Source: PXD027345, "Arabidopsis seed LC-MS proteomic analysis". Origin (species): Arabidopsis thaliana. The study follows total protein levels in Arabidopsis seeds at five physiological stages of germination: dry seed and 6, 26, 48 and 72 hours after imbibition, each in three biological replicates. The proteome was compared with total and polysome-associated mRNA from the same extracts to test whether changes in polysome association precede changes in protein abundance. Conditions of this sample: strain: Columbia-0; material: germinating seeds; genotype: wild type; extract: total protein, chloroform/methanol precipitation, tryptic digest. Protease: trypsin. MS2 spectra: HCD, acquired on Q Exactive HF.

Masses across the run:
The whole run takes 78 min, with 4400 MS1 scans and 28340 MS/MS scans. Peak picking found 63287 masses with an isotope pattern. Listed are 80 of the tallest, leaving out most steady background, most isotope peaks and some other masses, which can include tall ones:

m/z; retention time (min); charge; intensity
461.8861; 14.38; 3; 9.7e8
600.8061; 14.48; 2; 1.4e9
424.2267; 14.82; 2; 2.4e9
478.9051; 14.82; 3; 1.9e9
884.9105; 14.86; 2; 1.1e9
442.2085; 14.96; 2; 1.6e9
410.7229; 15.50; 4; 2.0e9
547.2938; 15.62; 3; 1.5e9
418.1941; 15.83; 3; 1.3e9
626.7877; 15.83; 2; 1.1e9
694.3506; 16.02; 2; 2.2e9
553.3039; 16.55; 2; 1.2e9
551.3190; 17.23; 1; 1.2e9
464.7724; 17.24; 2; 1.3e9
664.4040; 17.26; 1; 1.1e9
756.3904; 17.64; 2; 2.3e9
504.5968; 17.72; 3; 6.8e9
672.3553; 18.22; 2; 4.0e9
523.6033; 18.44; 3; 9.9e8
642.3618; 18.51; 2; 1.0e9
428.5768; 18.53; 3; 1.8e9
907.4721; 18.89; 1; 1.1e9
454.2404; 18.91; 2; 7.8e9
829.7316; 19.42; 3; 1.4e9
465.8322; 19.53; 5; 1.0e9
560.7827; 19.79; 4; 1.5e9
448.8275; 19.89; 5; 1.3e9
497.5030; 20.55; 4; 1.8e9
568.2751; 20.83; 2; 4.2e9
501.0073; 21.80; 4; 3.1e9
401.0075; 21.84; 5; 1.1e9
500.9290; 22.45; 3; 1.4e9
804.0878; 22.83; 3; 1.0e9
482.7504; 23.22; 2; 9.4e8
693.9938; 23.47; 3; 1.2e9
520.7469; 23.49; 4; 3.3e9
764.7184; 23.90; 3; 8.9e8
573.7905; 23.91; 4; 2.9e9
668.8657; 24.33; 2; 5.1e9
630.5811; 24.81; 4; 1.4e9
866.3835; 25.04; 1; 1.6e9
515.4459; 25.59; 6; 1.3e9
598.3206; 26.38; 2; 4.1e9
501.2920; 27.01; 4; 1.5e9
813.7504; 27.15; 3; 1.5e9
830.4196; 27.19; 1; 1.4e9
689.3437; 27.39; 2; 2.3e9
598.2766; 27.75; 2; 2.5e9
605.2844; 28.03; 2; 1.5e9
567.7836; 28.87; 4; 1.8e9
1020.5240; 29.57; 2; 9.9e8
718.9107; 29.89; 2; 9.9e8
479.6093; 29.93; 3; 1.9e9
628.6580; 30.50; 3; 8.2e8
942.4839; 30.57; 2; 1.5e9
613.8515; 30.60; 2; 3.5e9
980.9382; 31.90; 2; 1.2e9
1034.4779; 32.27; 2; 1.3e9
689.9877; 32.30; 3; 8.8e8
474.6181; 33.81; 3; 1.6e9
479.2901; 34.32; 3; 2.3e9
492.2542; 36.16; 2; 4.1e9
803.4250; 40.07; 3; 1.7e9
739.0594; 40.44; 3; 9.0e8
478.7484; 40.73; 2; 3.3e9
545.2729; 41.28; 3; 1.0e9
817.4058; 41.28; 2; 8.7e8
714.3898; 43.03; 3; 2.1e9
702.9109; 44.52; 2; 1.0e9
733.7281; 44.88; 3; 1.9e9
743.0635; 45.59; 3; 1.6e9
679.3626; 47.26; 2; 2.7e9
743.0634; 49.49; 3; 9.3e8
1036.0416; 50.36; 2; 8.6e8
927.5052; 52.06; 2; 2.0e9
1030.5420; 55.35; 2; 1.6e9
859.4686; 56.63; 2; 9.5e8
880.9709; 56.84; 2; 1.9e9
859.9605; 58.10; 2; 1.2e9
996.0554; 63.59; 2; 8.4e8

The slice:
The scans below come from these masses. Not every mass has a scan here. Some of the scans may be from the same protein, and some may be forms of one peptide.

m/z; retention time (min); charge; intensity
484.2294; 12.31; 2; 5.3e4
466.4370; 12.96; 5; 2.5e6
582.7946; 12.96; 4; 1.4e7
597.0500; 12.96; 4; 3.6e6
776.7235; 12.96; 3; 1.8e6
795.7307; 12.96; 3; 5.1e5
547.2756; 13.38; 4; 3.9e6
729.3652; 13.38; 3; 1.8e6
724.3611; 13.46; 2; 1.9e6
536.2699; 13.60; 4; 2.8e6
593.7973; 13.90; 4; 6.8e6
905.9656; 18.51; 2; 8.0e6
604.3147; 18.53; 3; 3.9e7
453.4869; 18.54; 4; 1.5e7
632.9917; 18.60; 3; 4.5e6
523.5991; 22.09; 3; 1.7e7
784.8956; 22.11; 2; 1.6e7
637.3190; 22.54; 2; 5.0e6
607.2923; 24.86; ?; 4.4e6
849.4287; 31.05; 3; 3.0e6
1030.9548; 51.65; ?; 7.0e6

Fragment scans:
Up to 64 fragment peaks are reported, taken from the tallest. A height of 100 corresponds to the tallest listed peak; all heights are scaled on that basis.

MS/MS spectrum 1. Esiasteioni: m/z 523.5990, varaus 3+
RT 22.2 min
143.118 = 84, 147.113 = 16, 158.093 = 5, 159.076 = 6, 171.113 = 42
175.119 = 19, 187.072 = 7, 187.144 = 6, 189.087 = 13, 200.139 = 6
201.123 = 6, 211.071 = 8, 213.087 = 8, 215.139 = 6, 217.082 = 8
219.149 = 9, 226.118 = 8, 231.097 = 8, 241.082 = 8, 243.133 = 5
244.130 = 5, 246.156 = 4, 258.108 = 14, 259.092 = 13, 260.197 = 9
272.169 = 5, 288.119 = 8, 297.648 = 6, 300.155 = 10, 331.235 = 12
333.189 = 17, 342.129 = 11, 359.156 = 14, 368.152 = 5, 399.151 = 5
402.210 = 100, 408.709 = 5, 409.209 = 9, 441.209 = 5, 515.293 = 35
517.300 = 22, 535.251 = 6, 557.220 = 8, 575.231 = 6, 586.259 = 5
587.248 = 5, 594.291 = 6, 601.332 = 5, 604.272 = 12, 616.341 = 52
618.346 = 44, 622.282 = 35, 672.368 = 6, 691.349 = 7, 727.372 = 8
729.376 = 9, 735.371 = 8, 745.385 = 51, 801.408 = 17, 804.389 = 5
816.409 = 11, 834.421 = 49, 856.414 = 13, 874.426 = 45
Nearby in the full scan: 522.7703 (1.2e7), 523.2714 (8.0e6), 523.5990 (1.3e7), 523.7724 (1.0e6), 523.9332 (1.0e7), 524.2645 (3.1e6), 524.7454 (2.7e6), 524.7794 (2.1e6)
Fragment matches:
mz,ion
147.113,y1 +K
260.197,y2 +I
331.235,y3 +A
517.300,y5 +GE
618.346,y6 +T
834.421,y8 +SE
244.130,b2 +DK
622.282,b6
735.371,b7 +L
729.376,y7-18
816.409,y8-18
408.709,y8-18^2
226.118,b2-18
441.209,b5-18
604.272,b6-18
804.389,b8-18
594.291,a6
258.108,GEA internal
288.119,ETG internal
359.156,TGEA internal
Suggested sequence: DKAGSYLSETGEAIK
Match confidence: 99%
Competing matches: none
Source protein: Late embryogenesis abundant protein 29 (LEA29, Q9LW12)

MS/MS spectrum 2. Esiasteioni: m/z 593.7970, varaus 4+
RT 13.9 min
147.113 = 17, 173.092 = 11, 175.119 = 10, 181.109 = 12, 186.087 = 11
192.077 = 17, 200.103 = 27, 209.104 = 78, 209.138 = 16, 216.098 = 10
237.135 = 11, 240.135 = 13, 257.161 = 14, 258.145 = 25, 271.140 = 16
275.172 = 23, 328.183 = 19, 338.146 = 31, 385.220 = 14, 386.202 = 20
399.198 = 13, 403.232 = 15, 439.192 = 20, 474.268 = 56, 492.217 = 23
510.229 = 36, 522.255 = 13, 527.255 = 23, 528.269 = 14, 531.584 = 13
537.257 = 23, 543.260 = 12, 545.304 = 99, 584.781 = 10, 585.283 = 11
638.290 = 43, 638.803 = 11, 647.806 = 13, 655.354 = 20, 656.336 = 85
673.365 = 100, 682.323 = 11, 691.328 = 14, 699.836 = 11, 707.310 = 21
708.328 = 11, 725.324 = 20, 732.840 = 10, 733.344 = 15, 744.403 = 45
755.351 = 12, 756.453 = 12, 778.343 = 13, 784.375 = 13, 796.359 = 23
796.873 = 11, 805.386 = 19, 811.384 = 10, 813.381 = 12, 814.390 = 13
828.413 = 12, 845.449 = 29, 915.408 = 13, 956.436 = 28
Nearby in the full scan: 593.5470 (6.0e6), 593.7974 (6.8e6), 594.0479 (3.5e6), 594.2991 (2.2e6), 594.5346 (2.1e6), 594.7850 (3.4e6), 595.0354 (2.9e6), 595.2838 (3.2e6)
Fragment matches:
mz,ion
147.113,y1 +K
275.172,y2 +Q
403.232,y3 +Q
474.268,y4 +A
209.104,b2 +AH
338.146,b3 +E
439.192,b4 +T
510.229,b5 +A
638.290,b6 +Q
725.324,b7 +S
796.359,b8 +A
527.255,b10^2 +KE
257.161,y2-18
258.145,y2-17
385.220,y3-18
386.202,y3-17
492.217,b5-18
707.310,b7-18
778.343,b8-18
181.109,a2
Suggested sequence: AHETAQSAKEKTSQTAQTAQQK
Match confidence: 90%
Competing matches: none
Source protein: Late embryogenesis abundant protein 29 (LEA29, Q9LW12)

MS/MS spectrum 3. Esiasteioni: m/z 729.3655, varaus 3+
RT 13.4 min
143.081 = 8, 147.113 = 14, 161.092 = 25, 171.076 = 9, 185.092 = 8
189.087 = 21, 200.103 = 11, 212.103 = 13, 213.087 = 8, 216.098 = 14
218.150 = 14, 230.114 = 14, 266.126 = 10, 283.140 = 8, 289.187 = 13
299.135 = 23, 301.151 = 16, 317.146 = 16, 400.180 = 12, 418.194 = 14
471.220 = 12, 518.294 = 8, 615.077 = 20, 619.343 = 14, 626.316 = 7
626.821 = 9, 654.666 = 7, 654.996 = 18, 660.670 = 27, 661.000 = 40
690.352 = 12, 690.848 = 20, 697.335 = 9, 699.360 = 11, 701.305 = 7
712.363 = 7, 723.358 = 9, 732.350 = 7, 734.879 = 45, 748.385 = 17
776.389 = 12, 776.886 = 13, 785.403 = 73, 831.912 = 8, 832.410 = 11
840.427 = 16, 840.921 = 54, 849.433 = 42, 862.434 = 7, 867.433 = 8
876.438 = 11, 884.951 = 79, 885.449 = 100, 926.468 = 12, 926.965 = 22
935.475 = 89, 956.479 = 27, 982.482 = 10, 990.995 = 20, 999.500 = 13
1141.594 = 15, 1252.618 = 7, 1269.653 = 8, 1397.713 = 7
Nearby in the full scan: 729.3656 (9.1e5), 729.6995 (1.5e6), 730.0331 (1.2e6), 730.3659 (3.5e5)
Fragment matches:
mz,ion
147.113,y1 +K
218.150,y2 +A
289.187,y3 +A
518.294,y5 +TQ
619.343,y6 +T
748.385,y7 +E
885.449,y8 +H
956.479,y9 +A
1141.594,y10 +K[Carbamidomethyl]
1269.653,y11 +Q
1397.713,y12 +Q
699.360,y12^2
734.879,y13^2 +A
785.403,y14^2 +T
849.433,y15^2 +Q
884.951,y16^2 +A
935.475,y17^2 +T
999.500,y18^2 +Q
189.087,b2 +TS
317.146,b3 +Q
418.194,b4 +T
867.433,y8-18
1252.618,y11-17
626.821,y11-17^2
690.352,y12-18^2
690.848,y12-17^2
776.886,y14-17^2
840.427,y15-18^2
840.921,y15-17^2
876.438,y16-17^2
926.468,y17-18^2
926.965,y17-17^2
990.995,y18-17^2
171.076,b2-18
299.135,b3-18
400.180,b4-18
471.220,b5-18
701.305,b7-17
161.092,a2
723.358,precursor-18^3
143.081,AA internal
200.103,AQ internal
212.103,QT-18 internal
216.098,SQ internal
230.114,QT internal
283.140,QTA-18 internal
301.151,QTA internal
Suggested sequence: TSQTAQTAQQK[Carbamidomethyl]AHETTQAAK
Match confidence: 90%
Competing matches: none
Source protein: Late embryogenesis abundant protein 29 (LEA29, Q9LW12)

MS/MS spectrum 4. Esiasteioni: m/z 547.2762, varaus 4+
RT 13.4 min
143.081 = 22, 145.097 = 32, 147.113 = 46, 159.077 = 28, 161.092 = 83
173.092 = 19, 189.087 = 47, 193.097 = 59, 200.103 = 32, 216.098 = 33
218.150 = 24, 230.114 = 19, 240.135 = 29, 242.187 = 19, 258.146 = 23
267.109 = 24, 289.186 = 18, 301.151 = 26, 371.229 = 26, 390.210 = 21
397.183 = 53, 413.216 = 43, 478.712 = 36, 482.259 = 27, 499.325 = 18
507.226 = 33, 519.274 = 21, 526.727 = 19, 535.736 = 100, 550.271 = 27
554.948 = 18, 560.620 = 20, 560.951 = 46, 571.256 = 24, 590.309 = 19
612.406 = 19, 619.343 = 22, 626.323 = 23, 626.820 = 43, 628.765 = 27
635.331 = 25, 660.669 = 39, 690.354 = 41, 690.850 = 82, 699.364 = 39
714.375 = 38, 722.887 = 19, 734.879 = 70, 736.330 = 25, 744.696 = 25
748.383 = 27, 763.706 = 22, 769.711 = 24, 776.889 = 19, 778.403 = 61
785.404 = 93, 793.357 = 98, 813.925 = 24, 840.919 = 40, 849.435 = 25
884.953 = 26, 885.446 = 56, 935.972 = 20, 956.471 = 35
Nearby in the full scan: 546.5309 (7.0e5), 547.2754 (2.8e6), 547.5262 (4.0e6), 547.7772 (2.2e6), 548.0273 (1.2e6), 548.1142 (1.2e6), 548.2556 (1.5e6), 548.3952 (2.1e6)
The same neutral mass as scan 3, in a different charge state and at about the same time. Shared peaks include that scan's y7, y8, y9, y12^2, y13^2, y14^2, y15^2 and y16^2.
Fragment matches:
mz,ion
147.113,y1 +K
218.150,y2 +A
289.186,y3 +A
145.097,y3^2
619.343,y6 +TTQ
748.383,y7 +E
885.446,y8 +H
956.471,y9 +A
635.331,y11^2 +QK[Carbamidomethyl]
699.364,y12^2 +Q
734.879,y13^2 +A
785.404,y14^2 +T
849.435,y15^2 +Q
884.953,y16^2 +A
590.309,y16^3
189.087,b2 +TS
626.323,y11-18^2
626.820,y11-17^2
690.354,y12-18^2
690.850,y12-17^2
776.889,y14-17^2
840.919,y15-17^2
161.092,a2
143.081,AA internal
173.092,TA internal
200.103,AQ internal
216.098,SQ internal
230.114,QT internal
267.109,HE internal
301.151,QTA internal
Suggested sequence: TSQTAQTAQQK[Carbamidomethyl]AHETTQAAK
Match confidence: 70%
Competing matches: none
Source protein: Late embryogenesis abundant protein 29 (LEA29, Q9LW12), if the peptide is right

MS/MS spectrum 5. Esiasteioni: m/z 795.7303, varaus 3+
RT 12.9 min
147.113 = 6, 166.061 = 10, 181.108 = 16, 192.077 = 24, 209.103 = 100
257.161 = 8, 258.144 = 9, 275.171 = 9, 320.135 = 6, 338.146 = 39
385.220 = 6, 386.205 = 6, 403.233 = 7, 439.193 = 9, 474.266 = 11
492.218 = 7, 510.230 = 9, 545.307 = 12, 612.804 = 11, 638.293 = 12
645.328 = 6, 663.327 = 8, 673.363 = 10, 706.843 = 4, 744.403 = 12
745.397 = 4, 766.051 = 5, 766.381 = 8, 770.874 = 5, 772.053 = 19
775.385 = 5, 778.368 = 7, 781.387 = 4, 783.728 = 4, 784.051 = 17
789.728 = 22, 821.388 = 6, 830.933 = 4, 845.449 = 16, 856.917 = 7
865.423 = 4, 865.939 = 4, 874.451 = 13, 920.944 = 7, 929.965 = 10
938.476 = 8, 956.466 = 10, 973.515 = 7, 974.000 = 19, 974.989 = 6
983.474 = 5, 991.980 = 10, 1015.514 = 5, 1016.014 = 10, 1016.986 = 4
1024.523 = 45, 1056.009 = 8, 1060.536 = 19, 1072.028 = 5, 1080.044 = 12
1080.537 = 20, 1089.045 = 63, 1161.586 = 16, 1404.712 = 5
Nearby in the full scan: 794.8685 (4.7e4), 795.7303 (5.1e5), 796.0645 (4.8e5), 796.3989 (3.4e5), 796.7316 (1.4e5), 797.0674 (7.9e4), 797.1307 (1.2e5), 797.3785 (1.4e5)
Fragment matches:
mz,ion
147.113,y1 +K
275.171,y2 +Q
403.233,y3 +Q
474.266,y4 +A
545.307,y5 +A
673.363,y6 +Q
744.403,y7 +A
845.449,y8 +T
973.515,y9 +Q
1060.536,y10 +S
1161.586,y11 +T
1404.712,y13 +DK
830.933,y15^2 +AK[Carbamidomethyl]
874.451,y16^2 +S
938.476,y17^2 +Q
974.000,y18^2 +A
1024.523,y19^2 +T
1089.045,y20^2 +E
772.053,y21^3 +H
209.103,b2 +AH
338.146,b3 +E
439.193,b4 +T
510.230,b5 +A
638.293,b6 +Q
612.804,b11^2
663.327,b12^2 +T
706.843,b13^2 +S
770.874,b14^2 +Q
821.388,b15^2 +T
856.917,b16^2 +A
920.944,b17^2 +Q
956.466,b18^2 +A
991.980,b19^2 +A
1056.009,b20^2 +Q
257.161,y2-18
258.144,y2-17
385.220,y3-18
386.205,y3-17
865.939,y16-17^2
929.965,y17-17^2
1015.514,y19-18^2
1016.014,y19-17^2
1080.044,y20-18^2
1080.537,y20-17^2
320.135,b3-18
492.218,b5-18
983.474,b19-17^2
181.108,a2
789.728,precursor-18^3
Suggested sequence: AHETAQSAK[Carbamidomethyl]DKTSQTAQAAQQK
Match confidence: 65%
Competing matches: AHETAQSAKDK[Carbamidomethyl]TSQTAQAAQQK 5%
Source protein: Late embryogenesis abundant protein 29 (LEA29, Q9LW12), if the peptide is right

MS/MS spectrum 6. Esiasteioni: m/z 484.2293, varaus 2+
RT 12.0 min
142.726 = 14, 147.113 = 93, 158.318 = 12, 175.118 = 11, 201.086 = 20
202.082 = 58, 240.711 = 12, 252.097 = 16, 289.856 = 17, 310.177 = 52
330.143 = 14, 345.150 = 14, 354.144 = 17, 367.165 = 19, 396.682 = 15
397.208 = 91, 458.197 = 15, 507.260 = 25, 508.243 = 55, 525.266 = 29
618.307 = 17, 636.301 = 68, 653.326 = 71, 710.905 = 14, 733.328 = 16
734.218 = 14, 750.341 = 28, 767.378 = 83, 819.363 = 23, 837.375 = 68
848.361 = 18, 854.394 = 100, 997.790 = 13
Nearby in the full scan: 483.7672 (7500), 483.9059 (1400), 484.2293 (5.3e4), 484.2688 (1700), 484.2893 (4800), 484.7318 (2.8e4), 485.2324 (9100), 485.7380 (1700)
Fragment matches:
mz,ion
147.113,y1 +K
310.177,y2 +Y
397.208,y3 +S
525.266,y4 +Q
653.326,y5 +Q
767.378,y6 +N
854.394,y7 +S
201.086,b2 +[Acetyl]-AS
507.260,y4-18
508.243,y4-17
636.301,y5-17
750.341,y6-17
837.375,y7-17
202.082,SN internal
330.143,SNQ internal
458.197,SNQQ internal
Suggested sequence: [Acetyl]-ASNQQSYK
Match confidence: 99%
Competing matches: none
Source protein: Late embryogenesis abundant protein 29 (LEA29, Q9LW12)

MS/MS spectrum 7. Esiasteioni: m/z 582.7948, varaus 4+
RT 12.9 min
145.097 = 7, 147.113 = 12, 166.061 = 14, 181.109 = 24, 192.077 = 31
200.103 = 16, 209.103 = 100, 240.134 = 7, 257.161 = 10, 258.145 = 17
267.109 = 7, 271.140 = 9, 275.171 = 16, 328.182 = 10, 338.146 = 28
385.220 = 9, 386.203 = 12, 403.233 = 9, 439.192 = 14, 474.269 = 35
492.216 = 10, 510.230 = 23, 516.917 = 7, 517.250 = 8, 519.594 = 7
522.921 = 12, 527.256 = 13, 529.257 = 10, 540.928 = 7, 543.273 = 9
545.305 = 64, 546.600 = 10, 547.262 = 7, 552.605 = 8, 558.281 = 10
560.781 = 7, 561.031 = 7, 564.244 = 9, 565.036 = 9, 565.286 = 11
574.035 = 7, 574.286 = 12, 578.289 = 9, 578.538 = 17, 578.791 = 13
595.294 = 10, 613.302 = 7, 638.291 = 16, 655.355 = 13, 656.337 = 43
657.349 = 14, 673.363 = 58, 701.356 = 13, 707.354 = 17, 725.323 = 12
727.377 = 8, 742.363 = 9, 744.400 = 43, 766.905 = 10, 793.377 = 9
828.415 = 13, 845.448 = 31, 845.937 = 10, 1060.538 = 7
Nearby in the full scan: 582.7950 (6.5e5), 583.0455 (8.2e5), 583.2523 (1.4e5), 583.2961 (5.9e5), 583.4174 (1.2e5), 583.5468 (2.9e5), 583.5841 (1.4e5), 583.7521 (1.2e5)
Fragment matches:
mz,ion
147.113,y1 +K
275.171,y2 +Q
403.233,y3 +Q
474.269,y4 +A
545.305,y5 +A
673.363,y6 +Q
744.400,y7 +A
845.448,y8 +T
1060.538,y10 +SQ
766.905,y14^2
845.937,y16^2 +SA
707.354,y20^3
565.036,y21^4 +H
209.103,b2 +AH
338.146,b3 +E
439.192,b4 +T
510.230,b5 +A
638.291,b6 +Q
725.323,b7 +S
742.363,b14^2
552.605,b16^3 +TA
595.294,b17^3 +Q
257.161,y2-18
258.145,y2-17
385.220,y3-18
386.203,y3-17
656.337,y6-17
727.377,y7-17
492.216,b5-18
181.109,a2
578.289,precursor-18^4
578.538,precursor-17^4
200.103,AQ internal
267.109,HE internal
271.140,AQA internal
565.286,y21^4 iso1
578.791,precursor-17^4 iso1
Suggested sequence: AHETAQSAKDKTSQTAQAAQQK
Match confidence: 99%
Competing matches: none
Source protein: Late embryogenesis abundant protein 29 (LEA29, Q9LW12)

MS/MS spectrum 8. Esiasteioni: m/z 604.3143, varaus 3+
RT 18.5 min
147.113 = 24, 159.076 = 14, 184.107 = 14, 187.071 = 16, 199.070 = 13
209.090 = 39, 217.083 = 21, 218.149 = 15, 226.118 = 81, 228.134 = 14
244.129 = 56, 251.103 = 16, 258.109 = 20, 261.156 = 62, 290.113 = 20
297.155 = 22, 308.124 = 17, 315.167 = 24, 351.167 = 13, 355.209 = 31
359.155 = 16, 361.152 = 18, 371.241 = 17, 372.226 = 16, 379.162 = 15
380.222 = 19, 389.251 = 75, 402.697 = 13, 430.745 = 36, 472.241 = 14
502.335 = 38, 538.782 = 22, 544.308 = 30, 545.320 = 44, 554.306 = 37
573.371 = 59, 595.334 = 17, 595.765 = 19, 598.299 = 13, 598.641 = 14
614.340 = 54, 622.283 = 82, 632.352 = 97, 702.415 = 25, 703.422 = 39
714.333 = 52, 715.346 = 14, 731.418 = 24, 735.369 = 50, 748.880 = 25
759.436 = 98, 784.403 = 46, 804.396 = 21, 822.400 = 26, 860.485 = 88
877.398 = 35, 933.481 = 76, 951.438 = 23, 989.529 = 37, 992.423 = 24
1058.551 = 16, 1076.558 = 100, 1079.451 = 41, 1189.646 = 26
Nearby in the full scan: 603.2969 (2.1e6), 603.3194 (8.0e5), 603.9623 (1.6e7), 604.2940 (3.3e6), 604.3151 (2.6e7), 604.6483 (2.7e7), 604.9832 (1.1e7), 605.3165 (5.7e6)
Relative to scan 1, the neutral mass is about 242.15 Da heavier. The peaks in common include that scan's b2, b6, b7 and y1. Moved by the same mass: scan 1's y2 to 502.335 (y4 here), y3 to 573.371 (y5 here), y5 to 759.436 (y7 here), y6 to 860.485 (y8 here), y8 to 1076.558 (y10 here).
Fragment matches:
mz,ion
147.113,y1 +K
261.156,y2 +N
389.251,y3 +K
502.335,y4 +I
573.371,y5 +A
702.415,y6 +E
759.436,y7 +G
380.222,y7^2
860.485,y8 +T
430.745,y8^2
989.529,y9 +E
1076.558,y10 +S
538.782,y10^2
1189.646,y11 +L
748.880,y14^2 +GSY
784.403,y15^2 +A
244.129,b2 +DK
315.167,b3 +A
622.283,b6 +GSY
735.369,b7 +L
822.400,b8 +S
951.438,b9 +E
371.241,y3-18
372.226,y3-17
1058.551,y10-18
226.118,b2-18
297.155,b3-18
804.396,b8-18
402.697,b8-18^2
598.641,precursor-17^3
159.076,TG internal
187.071,GE internal
199.070,SE-18 internal
217.083,SE internal
251.103,SY internal
258.109,GEA internal
290.113,GSY-18 internal
308.124,GSY internal
359.155,TGEA internal
379.162,AGSY internal
Suggested sequence: DKAGSYLSETGEAIKNK
Match confidence: 99%
Competing matches: none
Source protein: Late embryogenesis abundant protein 29 (LEA29, Q9LW12)
Probably co-isolated: RAFLGSVSDYC[Carbamidomethyl]AQHAK (3+), giving y2 218.149, y3 355.209, b5 545.320, y5 554.306, b6 632.352, y6 714.333, b7 731.418, y7 877.398, b9 933.481, y8 992.423, y9 1079.451

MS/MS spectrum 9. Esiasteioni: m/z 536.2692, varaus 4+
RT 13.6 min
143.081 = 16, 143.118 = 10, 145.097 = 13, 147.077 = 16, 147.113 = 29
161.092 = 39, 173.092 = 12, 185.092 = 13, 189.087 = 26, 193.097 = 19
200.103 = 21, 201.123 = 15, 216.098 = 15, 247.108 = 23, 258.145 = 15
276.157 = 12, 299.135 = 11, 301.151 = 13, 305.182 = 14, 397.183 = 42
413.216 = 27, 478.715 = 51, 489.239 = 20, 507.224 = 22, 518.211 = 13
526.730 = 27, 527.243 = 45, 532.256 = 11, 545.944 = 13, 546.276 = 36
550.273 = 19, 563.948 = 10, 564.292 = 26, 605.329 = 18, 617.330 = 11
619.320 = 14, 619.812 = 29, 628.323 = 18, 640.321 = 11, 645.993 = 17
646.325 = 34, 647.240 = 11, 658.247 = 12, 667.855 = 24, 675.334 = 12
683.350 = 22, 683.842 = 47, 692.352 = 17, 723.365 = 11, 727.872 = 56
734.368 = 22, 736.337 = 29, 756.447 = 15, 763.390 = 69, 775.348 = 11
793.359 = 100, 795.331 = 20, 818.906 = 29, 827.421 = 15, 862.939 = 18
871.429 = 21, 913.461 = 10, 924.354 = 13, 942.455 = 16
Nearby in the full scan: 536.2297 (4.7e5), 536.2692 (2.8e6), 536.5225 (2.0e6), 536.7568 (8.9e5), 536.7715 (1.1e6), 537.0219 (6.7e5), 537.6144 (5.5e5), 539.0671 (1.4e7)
Fragment matches:
mz,ion
147.113,y1 +K
305.182,y3 +SA
605.329,y6 +TAQ
734.368,y7 +E
871.429,y8 +H
564.292,y10^2 +K[Carbamidomethyl]A
628.323,y11^2 +Q
692.352,y12^2 +Q
727.872,y13^2 +A
763.390,y14^2 +A
827.421,y15^2 +Q
862.939,y16^2 +A
913.461,y17^2 +T
189.087,b2 +TS
201.123,y2-17
619.320,y11-18^2
619.812,y11-17^2
683.350,y12-18^2
683.842,y12-17^2
818.906,y15-17^2
299.135,b3-18
161.092,a2
143.081,AA internal
145.097,TA-28 internal
173.092,TA internal
200.103,AQ internal
216.098,SQ internal
301.151,QTA internal
Suggested sequence: TSQTAQAAQQK[Carbamidomethyl]AHETAQSAK
Match confidence: 70%
Competing matches: none
Source protein: Late embryogenesis abundant protein 29 (LEA29, Q9LW12), if the peptide is right

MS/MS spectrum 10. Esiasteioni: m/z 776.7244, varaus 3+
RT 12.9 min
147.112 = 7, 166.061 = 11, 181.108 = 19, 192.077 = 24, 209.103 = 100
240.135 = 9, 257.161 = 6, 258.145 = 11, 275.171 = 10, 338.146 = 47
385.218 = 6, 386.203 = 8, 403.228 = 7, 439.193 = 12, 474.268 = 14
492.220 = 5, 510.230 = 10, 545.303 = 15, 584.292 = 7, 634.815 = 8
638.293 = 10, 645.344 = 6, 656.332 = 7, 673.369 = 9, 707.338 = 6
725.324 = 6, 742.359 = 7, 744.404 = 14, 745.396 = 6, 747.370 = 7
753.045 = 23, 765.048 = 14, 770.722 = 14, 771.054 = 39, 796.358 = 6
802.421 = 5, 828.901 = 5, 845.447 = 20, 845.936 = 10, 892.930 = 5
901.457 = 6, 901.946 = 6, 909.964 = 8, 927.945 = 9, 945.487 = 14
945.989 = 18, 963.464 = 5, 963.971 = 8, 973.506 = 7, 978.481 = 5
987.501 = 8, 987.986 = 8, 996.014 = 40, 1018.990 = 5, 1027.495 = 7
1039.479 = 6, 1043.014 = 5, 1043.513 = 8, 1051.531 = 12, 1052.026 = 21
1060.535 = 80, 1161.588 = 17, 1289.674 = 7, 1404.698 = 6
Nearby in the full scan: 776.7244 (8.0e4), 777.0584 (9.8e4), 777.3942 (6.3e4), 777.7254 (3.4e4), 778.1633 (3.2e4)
Same neutral mass as scan 7, at another charge and at about the same time. Shared peaks include that scan's y3, y4, y5, y6, y7, y8, y10 and y16^2.
Fragment matches:
mz,ion
147.112,y1 +K
275.171,y2 +Q
403.228,y3 +Q
474.268,y4 +A
545.303,y5 +A
673.369,y6 +Q
744.404,y7 +A
845.447,y8 +T
973.506,y9 +Q
1060.535,y10 +S
1161.588,y11 +T
1289.674,y12 +K
645.344,y12^2
1404.698,y13 +D
802.421,y15^2 +AK
845.936,y16^2 +S
909.964,y17^2 +Q
945.487,y18^2 +A
996.014,y19^2 +T
753.045,y21^3 +HE
209.103,b2 +AH
338.146,b3 +E
439.193,b4 +T
510.230,b5 +A
638.293,b6 +Q
725.324,b7 +S
796.358,b8 +A
1039.479,b10 +KD
584.292,b11^2 +K
634.815,b12^2 +T
742.359,b14^2 +SQ
927.945,b18^2
963.464,b19^2 +A
1027.495,b20^2 +Q
257.161,y2-18
258.145,y2-17
385.218,y3-18
386.203,y3-17
656.332,y6-17
1043.513,y10-17
901.457,y17-17^2
987.501,y19-17^2
1051.531,y20-18^2
1052.026,y20-17^2
492.220,b5-18
1018.990,b20-17^2
181.108,a2
770.722,precursor-18^3
771.054,precursor-17^3
945.989,y18^2 iso1
963.971,b19^2 iso1
Suggested sequence: AHETAQSAKDKTSQTAQAAQQK
Match confidence: 99%
Competing matches: none
Source protein: Late embryogenesis abundant protein 29 (LEA29, Q9LW12)

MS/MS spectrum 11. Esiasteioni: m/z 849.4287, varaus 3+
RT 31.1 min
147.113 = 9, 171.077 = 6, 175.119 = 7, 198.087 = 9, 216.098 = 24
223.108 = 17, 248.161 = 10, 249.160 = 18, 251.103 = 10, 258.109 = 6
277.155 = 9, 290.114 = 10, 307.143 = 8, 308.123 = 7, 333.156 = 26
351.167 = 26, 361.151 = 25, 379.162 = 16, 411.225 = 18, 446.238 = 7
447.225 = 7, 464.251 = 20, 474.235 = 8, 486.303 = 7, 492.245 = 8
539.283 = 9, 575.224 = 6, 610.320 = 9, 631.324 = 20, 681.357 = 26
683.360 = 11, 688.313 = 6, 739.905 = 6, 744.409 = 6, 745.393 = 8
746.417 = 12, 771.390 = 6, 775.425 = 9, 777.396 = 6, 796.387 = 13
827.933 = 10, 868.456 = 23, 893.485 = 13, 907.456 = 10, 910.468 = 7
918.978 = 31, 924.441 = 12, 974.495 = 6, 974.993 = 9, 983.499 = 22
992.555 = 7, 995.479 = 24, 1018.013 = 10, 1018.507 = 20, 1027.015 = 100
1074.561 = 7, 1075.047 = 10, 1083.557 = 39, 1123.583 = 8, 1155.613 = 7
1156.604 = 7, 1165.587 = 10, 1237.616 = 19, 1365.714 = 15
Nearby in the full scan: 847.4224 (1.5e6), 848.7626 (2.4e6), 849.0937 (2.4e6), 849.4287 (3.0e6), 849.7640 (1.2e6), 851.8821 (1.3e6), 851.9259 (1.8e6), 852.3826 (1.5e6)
Fragment matches:
mz,ion
147.113,y1 +K
248.161,y2 +T
411.225,y3 +Y
539.283,y4 +Q
610.320,y5 +A
681.357,y6 +A
796.387,y7 +D
924.441,y8 +Q
995.479,y9 +A
1123.583,y10 +K
1237.616,y11 +N
1365.714,y12 +K
683.360,y12^2
739.905,y13^2 +I
775.425,y14^2 +A
868.456,y16^2 +GE
918.978,y17^2 +T
983.499,y18^2 +E
1027.015,y19^2 +S
1083.557,y20^2 +L
216.098,b3 +AGS
379.162,b4 +Y
492.245,b5 +L
910.468,y17-17^2
974.495,y18-18^2
974.993,y18-17^2
1018.013,y19-18^2
1018.507,y19-17^2
1074.561,y20-18^2
1075.047,y20-17^2
198.087,b3-18
361.151,b4-18
474.235,b5-18
351.167,a4
464.251,a5
223.108,SY-28 internal
249.160,YL-28 internal
251.103,SY internal
258.109,GEA internal
277.155,YL internal
290.114,GSY-18 internal
308.123,GSY internal
Suggested sequence: AGSYLSETGEAIKNKAQDAAQYTK via the M+2 peak
Match confidence: 99%
Competing matches: none
Source protein: Late embryogenesis abundant protein 29 (LEA29, Q9LW12)

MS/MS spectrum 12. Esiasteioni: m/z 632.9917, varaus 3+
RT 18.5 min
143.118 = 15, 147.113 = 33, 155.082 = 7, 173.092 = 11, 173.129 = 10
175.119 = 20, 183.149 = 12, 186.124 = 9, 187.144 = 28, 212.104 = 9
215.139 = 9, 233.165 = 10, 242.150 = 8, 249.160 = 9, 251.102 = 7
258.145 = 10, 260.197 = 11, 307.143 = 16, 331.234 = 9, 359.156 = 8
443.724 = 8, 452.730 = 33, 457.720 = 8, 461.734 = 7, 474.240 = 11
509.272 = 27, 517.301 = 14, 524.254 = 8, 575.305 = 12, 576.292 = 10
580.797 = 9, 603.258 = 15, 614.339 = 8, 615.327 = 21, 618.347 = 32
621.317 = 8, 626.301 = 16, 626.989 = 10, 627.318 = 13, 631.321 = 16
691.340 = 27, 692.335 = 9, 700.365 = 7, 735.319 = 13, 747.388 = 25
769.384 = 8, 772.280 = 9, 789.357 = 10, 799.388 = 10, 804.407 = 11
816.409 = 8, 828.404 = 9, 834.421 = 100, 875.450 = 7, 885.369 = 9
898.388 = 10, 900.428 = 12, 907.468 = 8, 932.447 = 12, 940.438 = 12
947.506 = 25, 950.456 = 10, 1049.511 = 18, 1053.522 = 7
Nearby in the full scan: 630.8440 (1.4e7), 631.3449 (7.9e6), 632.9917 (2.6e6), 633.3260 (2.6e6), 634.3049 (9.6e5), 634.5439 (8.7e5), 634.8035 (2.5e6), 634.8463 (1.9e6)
Compared with scan 1, the neutral mass is about 328.18 Da heavier. Recurring here: that scan's y1, y2, y3, y5, y6 and y8. Shifted by that mass: that scan's b6 to 950.456 (b9 here).
Fragment matches:
mz,ion
147.113,y1 +K
260.197,y2 +I
331.234,y3 +A
517.301,y5 +GE
618.347,y6 +T
747.388,y7 +E
834.421,y8 +S
947.506,y9 +L
700.365,b7
950.456,b9 +SY
816.409,y8-18
875.450,y17-18^2
769.384,b8-18
932.447,b9-18
173.092,a2
626.989,precursor-18^3
627.318,precursor-17^3
359.156,TGEA internal
Suggested sequence: EAKDKAGSYLSETGEAIK
Match confidence: 99%
Competing matches: none
Source protein: Late embryogenesis abundant protein 29 (LEA29, Q9LW12)

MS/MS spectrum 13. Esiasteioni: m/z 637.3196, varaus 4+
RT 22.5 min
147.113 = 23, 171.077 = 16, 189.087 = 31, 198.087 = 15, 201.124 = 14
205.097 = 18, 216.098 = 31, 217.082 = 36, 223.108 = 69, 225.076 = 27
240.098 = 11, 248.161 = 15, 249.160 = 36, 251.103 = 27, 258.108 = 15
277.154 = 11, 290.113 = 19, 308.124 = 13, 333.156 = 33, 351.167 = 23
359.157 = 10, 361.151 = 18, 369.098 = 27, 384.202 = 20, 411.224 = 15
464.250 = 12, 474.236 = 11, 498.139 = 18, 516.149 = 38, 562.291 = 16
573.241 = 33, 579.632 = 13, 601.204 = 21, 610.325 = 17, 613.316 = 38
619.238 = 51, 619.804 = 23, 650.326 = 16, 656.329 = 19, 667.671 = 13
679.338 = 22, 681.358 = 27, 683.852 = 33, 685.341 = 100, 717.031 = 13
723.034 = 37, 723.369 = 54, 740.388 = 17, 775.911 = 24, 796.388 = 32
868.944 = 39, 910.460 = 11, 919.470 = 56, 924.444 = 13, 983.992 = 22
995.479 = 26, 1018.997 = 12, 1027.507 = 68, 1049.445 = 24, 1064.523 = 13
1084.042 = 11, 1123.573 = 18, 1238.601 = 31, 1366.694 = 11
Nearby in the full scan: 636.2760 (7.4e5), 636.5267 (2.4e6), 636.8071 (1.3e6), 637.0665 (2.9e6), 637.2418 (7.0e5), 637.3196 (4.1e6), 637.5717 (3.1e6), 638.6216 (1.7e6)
Fragment matches:
mz,ion
147.113,y1 +K
248.161,y2 +T
411.224,y3 +Y
610.325,y5 +AQ
681.358,y6 +A
796.388,y7 +D
924.444,y8 +Q
995.479,y9 +A
1123.573,y10 +K
562.291,y10^2
1238.601,y11 +N[Deamidated]
619.804,y11^2
1366.694,y12 +K
683.852,y12^2
740.388,y13^2 +I
775.911,y14^2 +A
868.944,y16^2 +GE
579.632,y16^3
919.470,y17^2 +T
613.316,y17^3
983.992,y18^2 +E
656.329,y18^3
1027.507,y19^2 +S
685.341,y19^3
1084.042,y20^2 +L
723.034,y20^3
216.098,b3 +AGS
910.460,y17-18^2
1018.997,y19-17^2
198.087,b3-18
361.151,b4-18
474.236,b5-18
189.087,SE-28 internal
201.124,LS internal
217.082,SE internal
223.108,SY-28 internal
240.098,GEA-18 internal
249.160,YL-28 internal
251.103,SY internal
258.108,GEA internal
277.154,YL internal
290.113,GSY-18 internal
308.124,GSY internal
359.157,TGEA internal
723.369,y20^3 iso1
Suggested sequence: AGSYLSETGEAIKN[Deamidated]KAQDAAQYTK via the M+1 peak
Match confidence: 90%
Competing matches: none
Source protein: Late embryogenesis abundant protein 29 (LEA29, Q9LW12)

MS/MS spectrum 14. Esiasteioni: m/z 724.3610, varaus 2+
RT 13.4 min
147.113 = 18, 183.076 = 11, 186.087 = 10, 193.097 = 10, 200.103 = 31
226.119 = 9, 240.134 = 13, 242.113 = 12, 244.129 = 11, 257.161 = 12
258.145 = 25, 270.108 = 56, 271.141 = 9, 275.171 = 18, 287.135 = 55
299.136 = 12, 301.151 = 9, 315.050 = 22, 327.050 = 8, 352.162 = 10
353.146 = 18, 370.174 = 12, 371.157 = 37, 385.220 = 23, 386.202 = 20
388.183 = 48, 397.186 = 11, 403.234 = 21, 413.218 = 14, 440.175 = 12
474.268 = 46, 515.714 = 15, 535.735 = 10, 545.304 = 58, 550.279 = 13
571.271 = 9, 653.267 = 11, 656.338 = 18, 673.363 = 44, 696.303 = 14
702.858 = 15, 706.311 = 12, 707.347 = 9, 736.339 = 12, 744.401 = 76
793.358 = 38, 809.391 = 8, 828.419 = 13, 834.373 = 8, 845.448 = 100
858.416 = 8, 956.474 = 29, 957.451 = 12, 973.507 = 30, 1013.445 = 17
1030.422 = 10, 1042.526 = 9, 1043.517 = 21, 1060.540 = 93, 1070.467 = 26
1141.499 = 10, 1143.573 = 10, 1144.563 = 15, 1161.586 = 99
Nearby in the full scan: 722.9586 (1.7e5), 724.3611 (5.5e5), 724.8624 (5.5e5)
Against scan 7, this peptide measures about 880.44 Da lighter. Shared peaks include scan 7's y2, y3, y4, y5, y6, y7, y8 and y10.
Fragment matches:
mz,ion
147.113,y1 +K
275.171,y2 +Q
403.234,y3 +Q
474.268,y4 +A
545.304,y5 +A
673.363,y6 +Q
744.401,y7 +A
845.448,y8 +T
973.507,y9 +Q
1060.540,y10 +S
1161.586,y11 +T
287.135,b2 +[Carbamyl]-DK
388.183,b3 +T
257.161,y2-18
258.145,y2-17
385.220,y3-18
386.202,y3-17
656.338,y6-17
828.419,y8-17
956.474,y9-17
1042.526,y10-18
1043.517,y10-17
1143.573,y11-18
1144.563,y11-17
270.108,b2-17
370.174,b3-18
371.157,b3-17
200.103,AQ internal
271.141,AQA internal
301.151,QTA internal
Suggested sequence: [Carbamyl]-DKTSQTAQAAQQK
Match confidence: 80%
Competing matches: DK[Carbamyl]TSQTAQAAQQK 10%
Source protein: Late embryogenesis abundant protein 29 (LEA29, Q9LW12)

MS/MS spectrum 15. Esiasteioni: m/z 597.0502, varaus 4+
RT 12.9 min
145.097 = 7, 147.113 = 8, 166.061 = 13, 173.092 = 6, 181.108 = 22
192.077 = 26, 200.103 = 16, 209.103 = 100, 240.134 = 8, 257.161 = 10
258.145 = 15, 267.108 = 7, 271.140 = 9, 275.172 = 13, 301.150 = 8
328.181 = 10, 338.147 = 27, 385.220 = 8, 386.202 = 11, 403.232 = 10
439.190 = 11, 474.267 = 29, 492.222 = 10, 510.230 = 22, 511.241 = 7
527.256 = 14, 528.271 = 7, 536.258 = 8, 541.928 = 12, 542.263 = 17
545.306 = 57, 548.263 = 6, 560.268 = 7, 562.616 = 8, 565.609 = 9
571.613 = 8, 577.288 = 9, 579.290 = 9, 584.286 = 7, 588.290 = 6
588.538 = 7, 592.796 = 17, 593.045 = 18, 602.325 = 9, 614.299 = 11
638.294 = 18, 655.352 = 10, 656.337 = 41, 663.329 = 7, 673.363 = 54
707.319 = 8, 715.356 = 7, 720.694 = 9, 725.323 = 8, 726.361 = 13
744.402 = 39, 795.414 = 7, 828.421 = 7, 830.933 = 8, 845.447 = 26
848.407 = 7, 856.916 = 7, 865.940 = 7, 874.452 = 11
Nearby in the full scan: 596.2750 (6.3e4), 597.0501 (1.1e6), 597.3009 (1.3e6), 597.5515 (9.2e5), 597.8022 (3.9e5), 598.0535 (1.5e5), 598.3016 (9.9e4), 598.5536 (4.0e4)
Fragment matches:
mz,ion
147.113,y1 +K
275.172,y2 +Q
403.232,y3 +Q
474.267,y4 +A
545.306,y5 +A
673.363,y6 +Q
744.402,y7 +A
845.447,y8 +T
795.414,y14^2
830.933,y15^2 +A
874.452,y16^2 +S
726.361,y20^3
579.290,y21^4 +H
209.103,b2 +AH
338.147,b3 +E
439.190,b4 +T
510.230,b5 +A
638.294,b6 +Q
725.323,b7 +S
663.329,b12^2
856.916,b16^2
571.613,b16^3
614.299,b17^3 +Q
257.161,y2-18
258.145,y2-17
385.220,y3-18
386.202,y3-17
656.337,y6-17
828.421,y8-17
865.940,y16-17^2
492.222,b5-18
707.319,b7-18
848.407,b16-17^2
181.108,a2
592.796,precursor-17^4
145.097,TA-28 internal
173.092,TA internal
200.103,AQ internal
267.108,HE internal
271.140,AQA internal
301.150,K[Carbamidomethyl]D internal
593.045,precursor-17^4 iso1
Suggested sequence: AHETAQSAK[Carbamidomethyl]DKTSQTAQAAQQK
Match confidence: 35%
Competing matches: AHETAQSAKDK[Carbamidomethyl]TSQTAQAAQQK 35%; AHETAQSAKD[Carbamidomethyl]KTSQTAQAAQQK 5%
Source protein: Late embryogenesis abundant protein 29 (LEA29, Q9LW12), if the peptide is right

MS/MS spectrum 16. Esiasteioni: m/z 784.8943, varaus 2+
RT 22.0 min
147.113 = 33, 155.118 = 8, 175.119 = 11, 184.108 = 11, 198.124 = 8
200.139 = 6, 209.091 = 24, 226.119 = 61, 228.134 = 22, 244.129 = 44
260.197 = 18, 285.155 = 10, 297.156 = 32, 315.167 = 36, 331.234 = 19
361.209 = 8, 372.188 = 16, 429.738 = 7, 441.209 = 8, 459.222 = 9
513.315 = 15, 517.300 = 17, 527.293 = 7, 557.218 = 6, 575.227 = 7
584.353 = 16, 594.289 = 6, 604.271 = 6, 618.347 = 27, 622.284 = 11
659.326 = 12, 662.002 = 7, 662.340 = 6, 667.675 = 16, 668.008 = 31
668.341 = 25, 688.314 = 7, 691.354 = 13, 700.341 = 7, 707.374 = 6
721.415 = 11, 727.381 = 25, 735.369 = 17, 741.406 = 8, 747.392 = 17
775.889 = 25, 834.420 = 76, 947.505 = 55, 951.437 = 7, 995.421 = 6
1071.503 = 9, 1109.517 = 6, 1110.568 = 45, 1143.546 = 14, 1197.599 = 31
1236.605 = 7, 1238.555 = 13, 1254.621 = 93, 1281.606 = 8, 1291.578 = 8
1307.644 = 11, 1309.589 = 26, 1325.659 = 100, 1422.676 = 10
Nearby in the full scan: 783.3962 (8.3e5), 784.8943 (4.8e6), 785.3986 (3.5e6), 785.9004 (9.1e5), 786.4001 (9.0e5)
The same neutral mass as scan 1, at another charge and at about the same time. Recurring here: that scan's b6, b7, y1, y2, y3, y5, y6 and y8.
Fragment matches:
mz,ion
147.113,y1 +K
260.197,y2 +I
331.234,y3 +A
517.300,y5 +GE
618.347,y6 +T
747.392,y7 +E
834.420,y8 +S
947.505,y9 +L
1110.568,y10 +Y
1197.599,y11 +S
1254.621,y12 +G
1325.659,y13 +A
727.381,y14^2 +K
244.129,b2 +DK
315.167,b3 +A
372.188,b4 +G
459.222,b5 +S
622.284,b6 +Y
735.369,b7 +L
951.437,b9 +SE
1109.517,b11 +TG
1238.555,b12 +E
1309.589,b13 +A
1422.676,b14 +I
1236.605,y12-18
1307.644,y13-18
226.119,b2-18
297.156,b3-18
441.209,b5-18
604.271,b6-18
1291.578,b13-18
594.289,a6
707.374,a7
775.889,precursor-18^2
200.139,KA internal
Suggested sequence: DKAGSYLSETGEAIK
Match confidence: 99%
Competing matches: none
Source protein: Late embryogenesis abundant protein 29 (LEA29, Q9LW12)

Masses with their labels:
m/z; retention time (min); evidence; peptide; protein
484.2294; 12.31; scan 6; [Acetyl]-ASNQQSYK; LEA29
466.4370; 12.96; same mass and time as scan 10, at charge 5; AHETAQSAKDKTSQTAQAAQQK; LEA29
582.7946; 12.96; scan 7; AHETAQSAKDKTSQTAQAAQQK; LEA29
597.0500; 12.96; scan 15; AHETAQSAK[Carbamidomethyl]DKTSQTAQAAQQK (only a guess); LEA29, if the peptide is right
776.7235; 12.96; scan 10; AHETAQSAKDKTSQTAQAAQQK; LEA29
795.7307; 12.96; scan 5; AHETAQSAK[Carbamidomethyl]DKTSQTAQAAQQK (uncertain); LEA29, if the peptide is right
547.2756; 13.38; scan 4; TSQTAQTAQQK[Carbamidomethyl]AHETTQAAK (uncertain); LEA29, if the peptide is right
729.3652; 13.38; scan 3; TSQTAQTAQQK[Carbamidomethyl]AHETTQAAK; LEA29
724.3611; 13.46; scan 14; [Carbamyl]-DKTSQTAQAAQQK (site uncertain); LEA29
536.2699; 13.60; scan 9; TSQTAQAAQQK[Carbamidomethyl]AHETAQSAK (uncertain); LEA29, if the peptide is right
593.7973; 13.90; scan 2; AHETAQSAKEKTSQTAQTAQQK; LEA29
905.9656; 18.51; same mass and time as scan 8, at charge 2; DKAGSYLSETGEAIKNK; LEA29
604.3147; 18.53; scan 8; DKAGSYLSETGEAIKNK; LEA29
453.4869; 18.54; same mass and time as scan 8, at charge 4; DKAGSYLSETGEAIKNK; LEA29
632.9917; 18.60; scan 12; EAKDKAGSYLSETGEAIK; LEA29
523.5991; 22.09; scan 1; DKAGSYLSETGEAIK; LEA29
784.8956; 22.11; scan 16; DKAGSYLSETGEAIK; LEA29
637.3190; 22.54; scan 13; AGSYLSETGEAIKN[Deamidated]KAQDAAQYTK via the M+1 peak; LEA29
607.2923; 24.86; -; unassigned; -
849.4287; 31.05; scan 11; AGSYLSETGEAIKNKAQDAAQYTK via the M+2 peak; LEA29
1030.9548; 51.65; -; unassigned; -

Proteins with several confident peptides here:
- Scans 1, 2, 3, 6, 7, 8, 10, 11, 12, 13, 14 and 16: 9 peptides of Late embryogenesis abundant protein 29 (LEA29, Q9LW12). These scans cover residues 2-9, 50-102 and 114-142 of its 225 residues. Scans 4, 5, 9 and 15 may belong here too.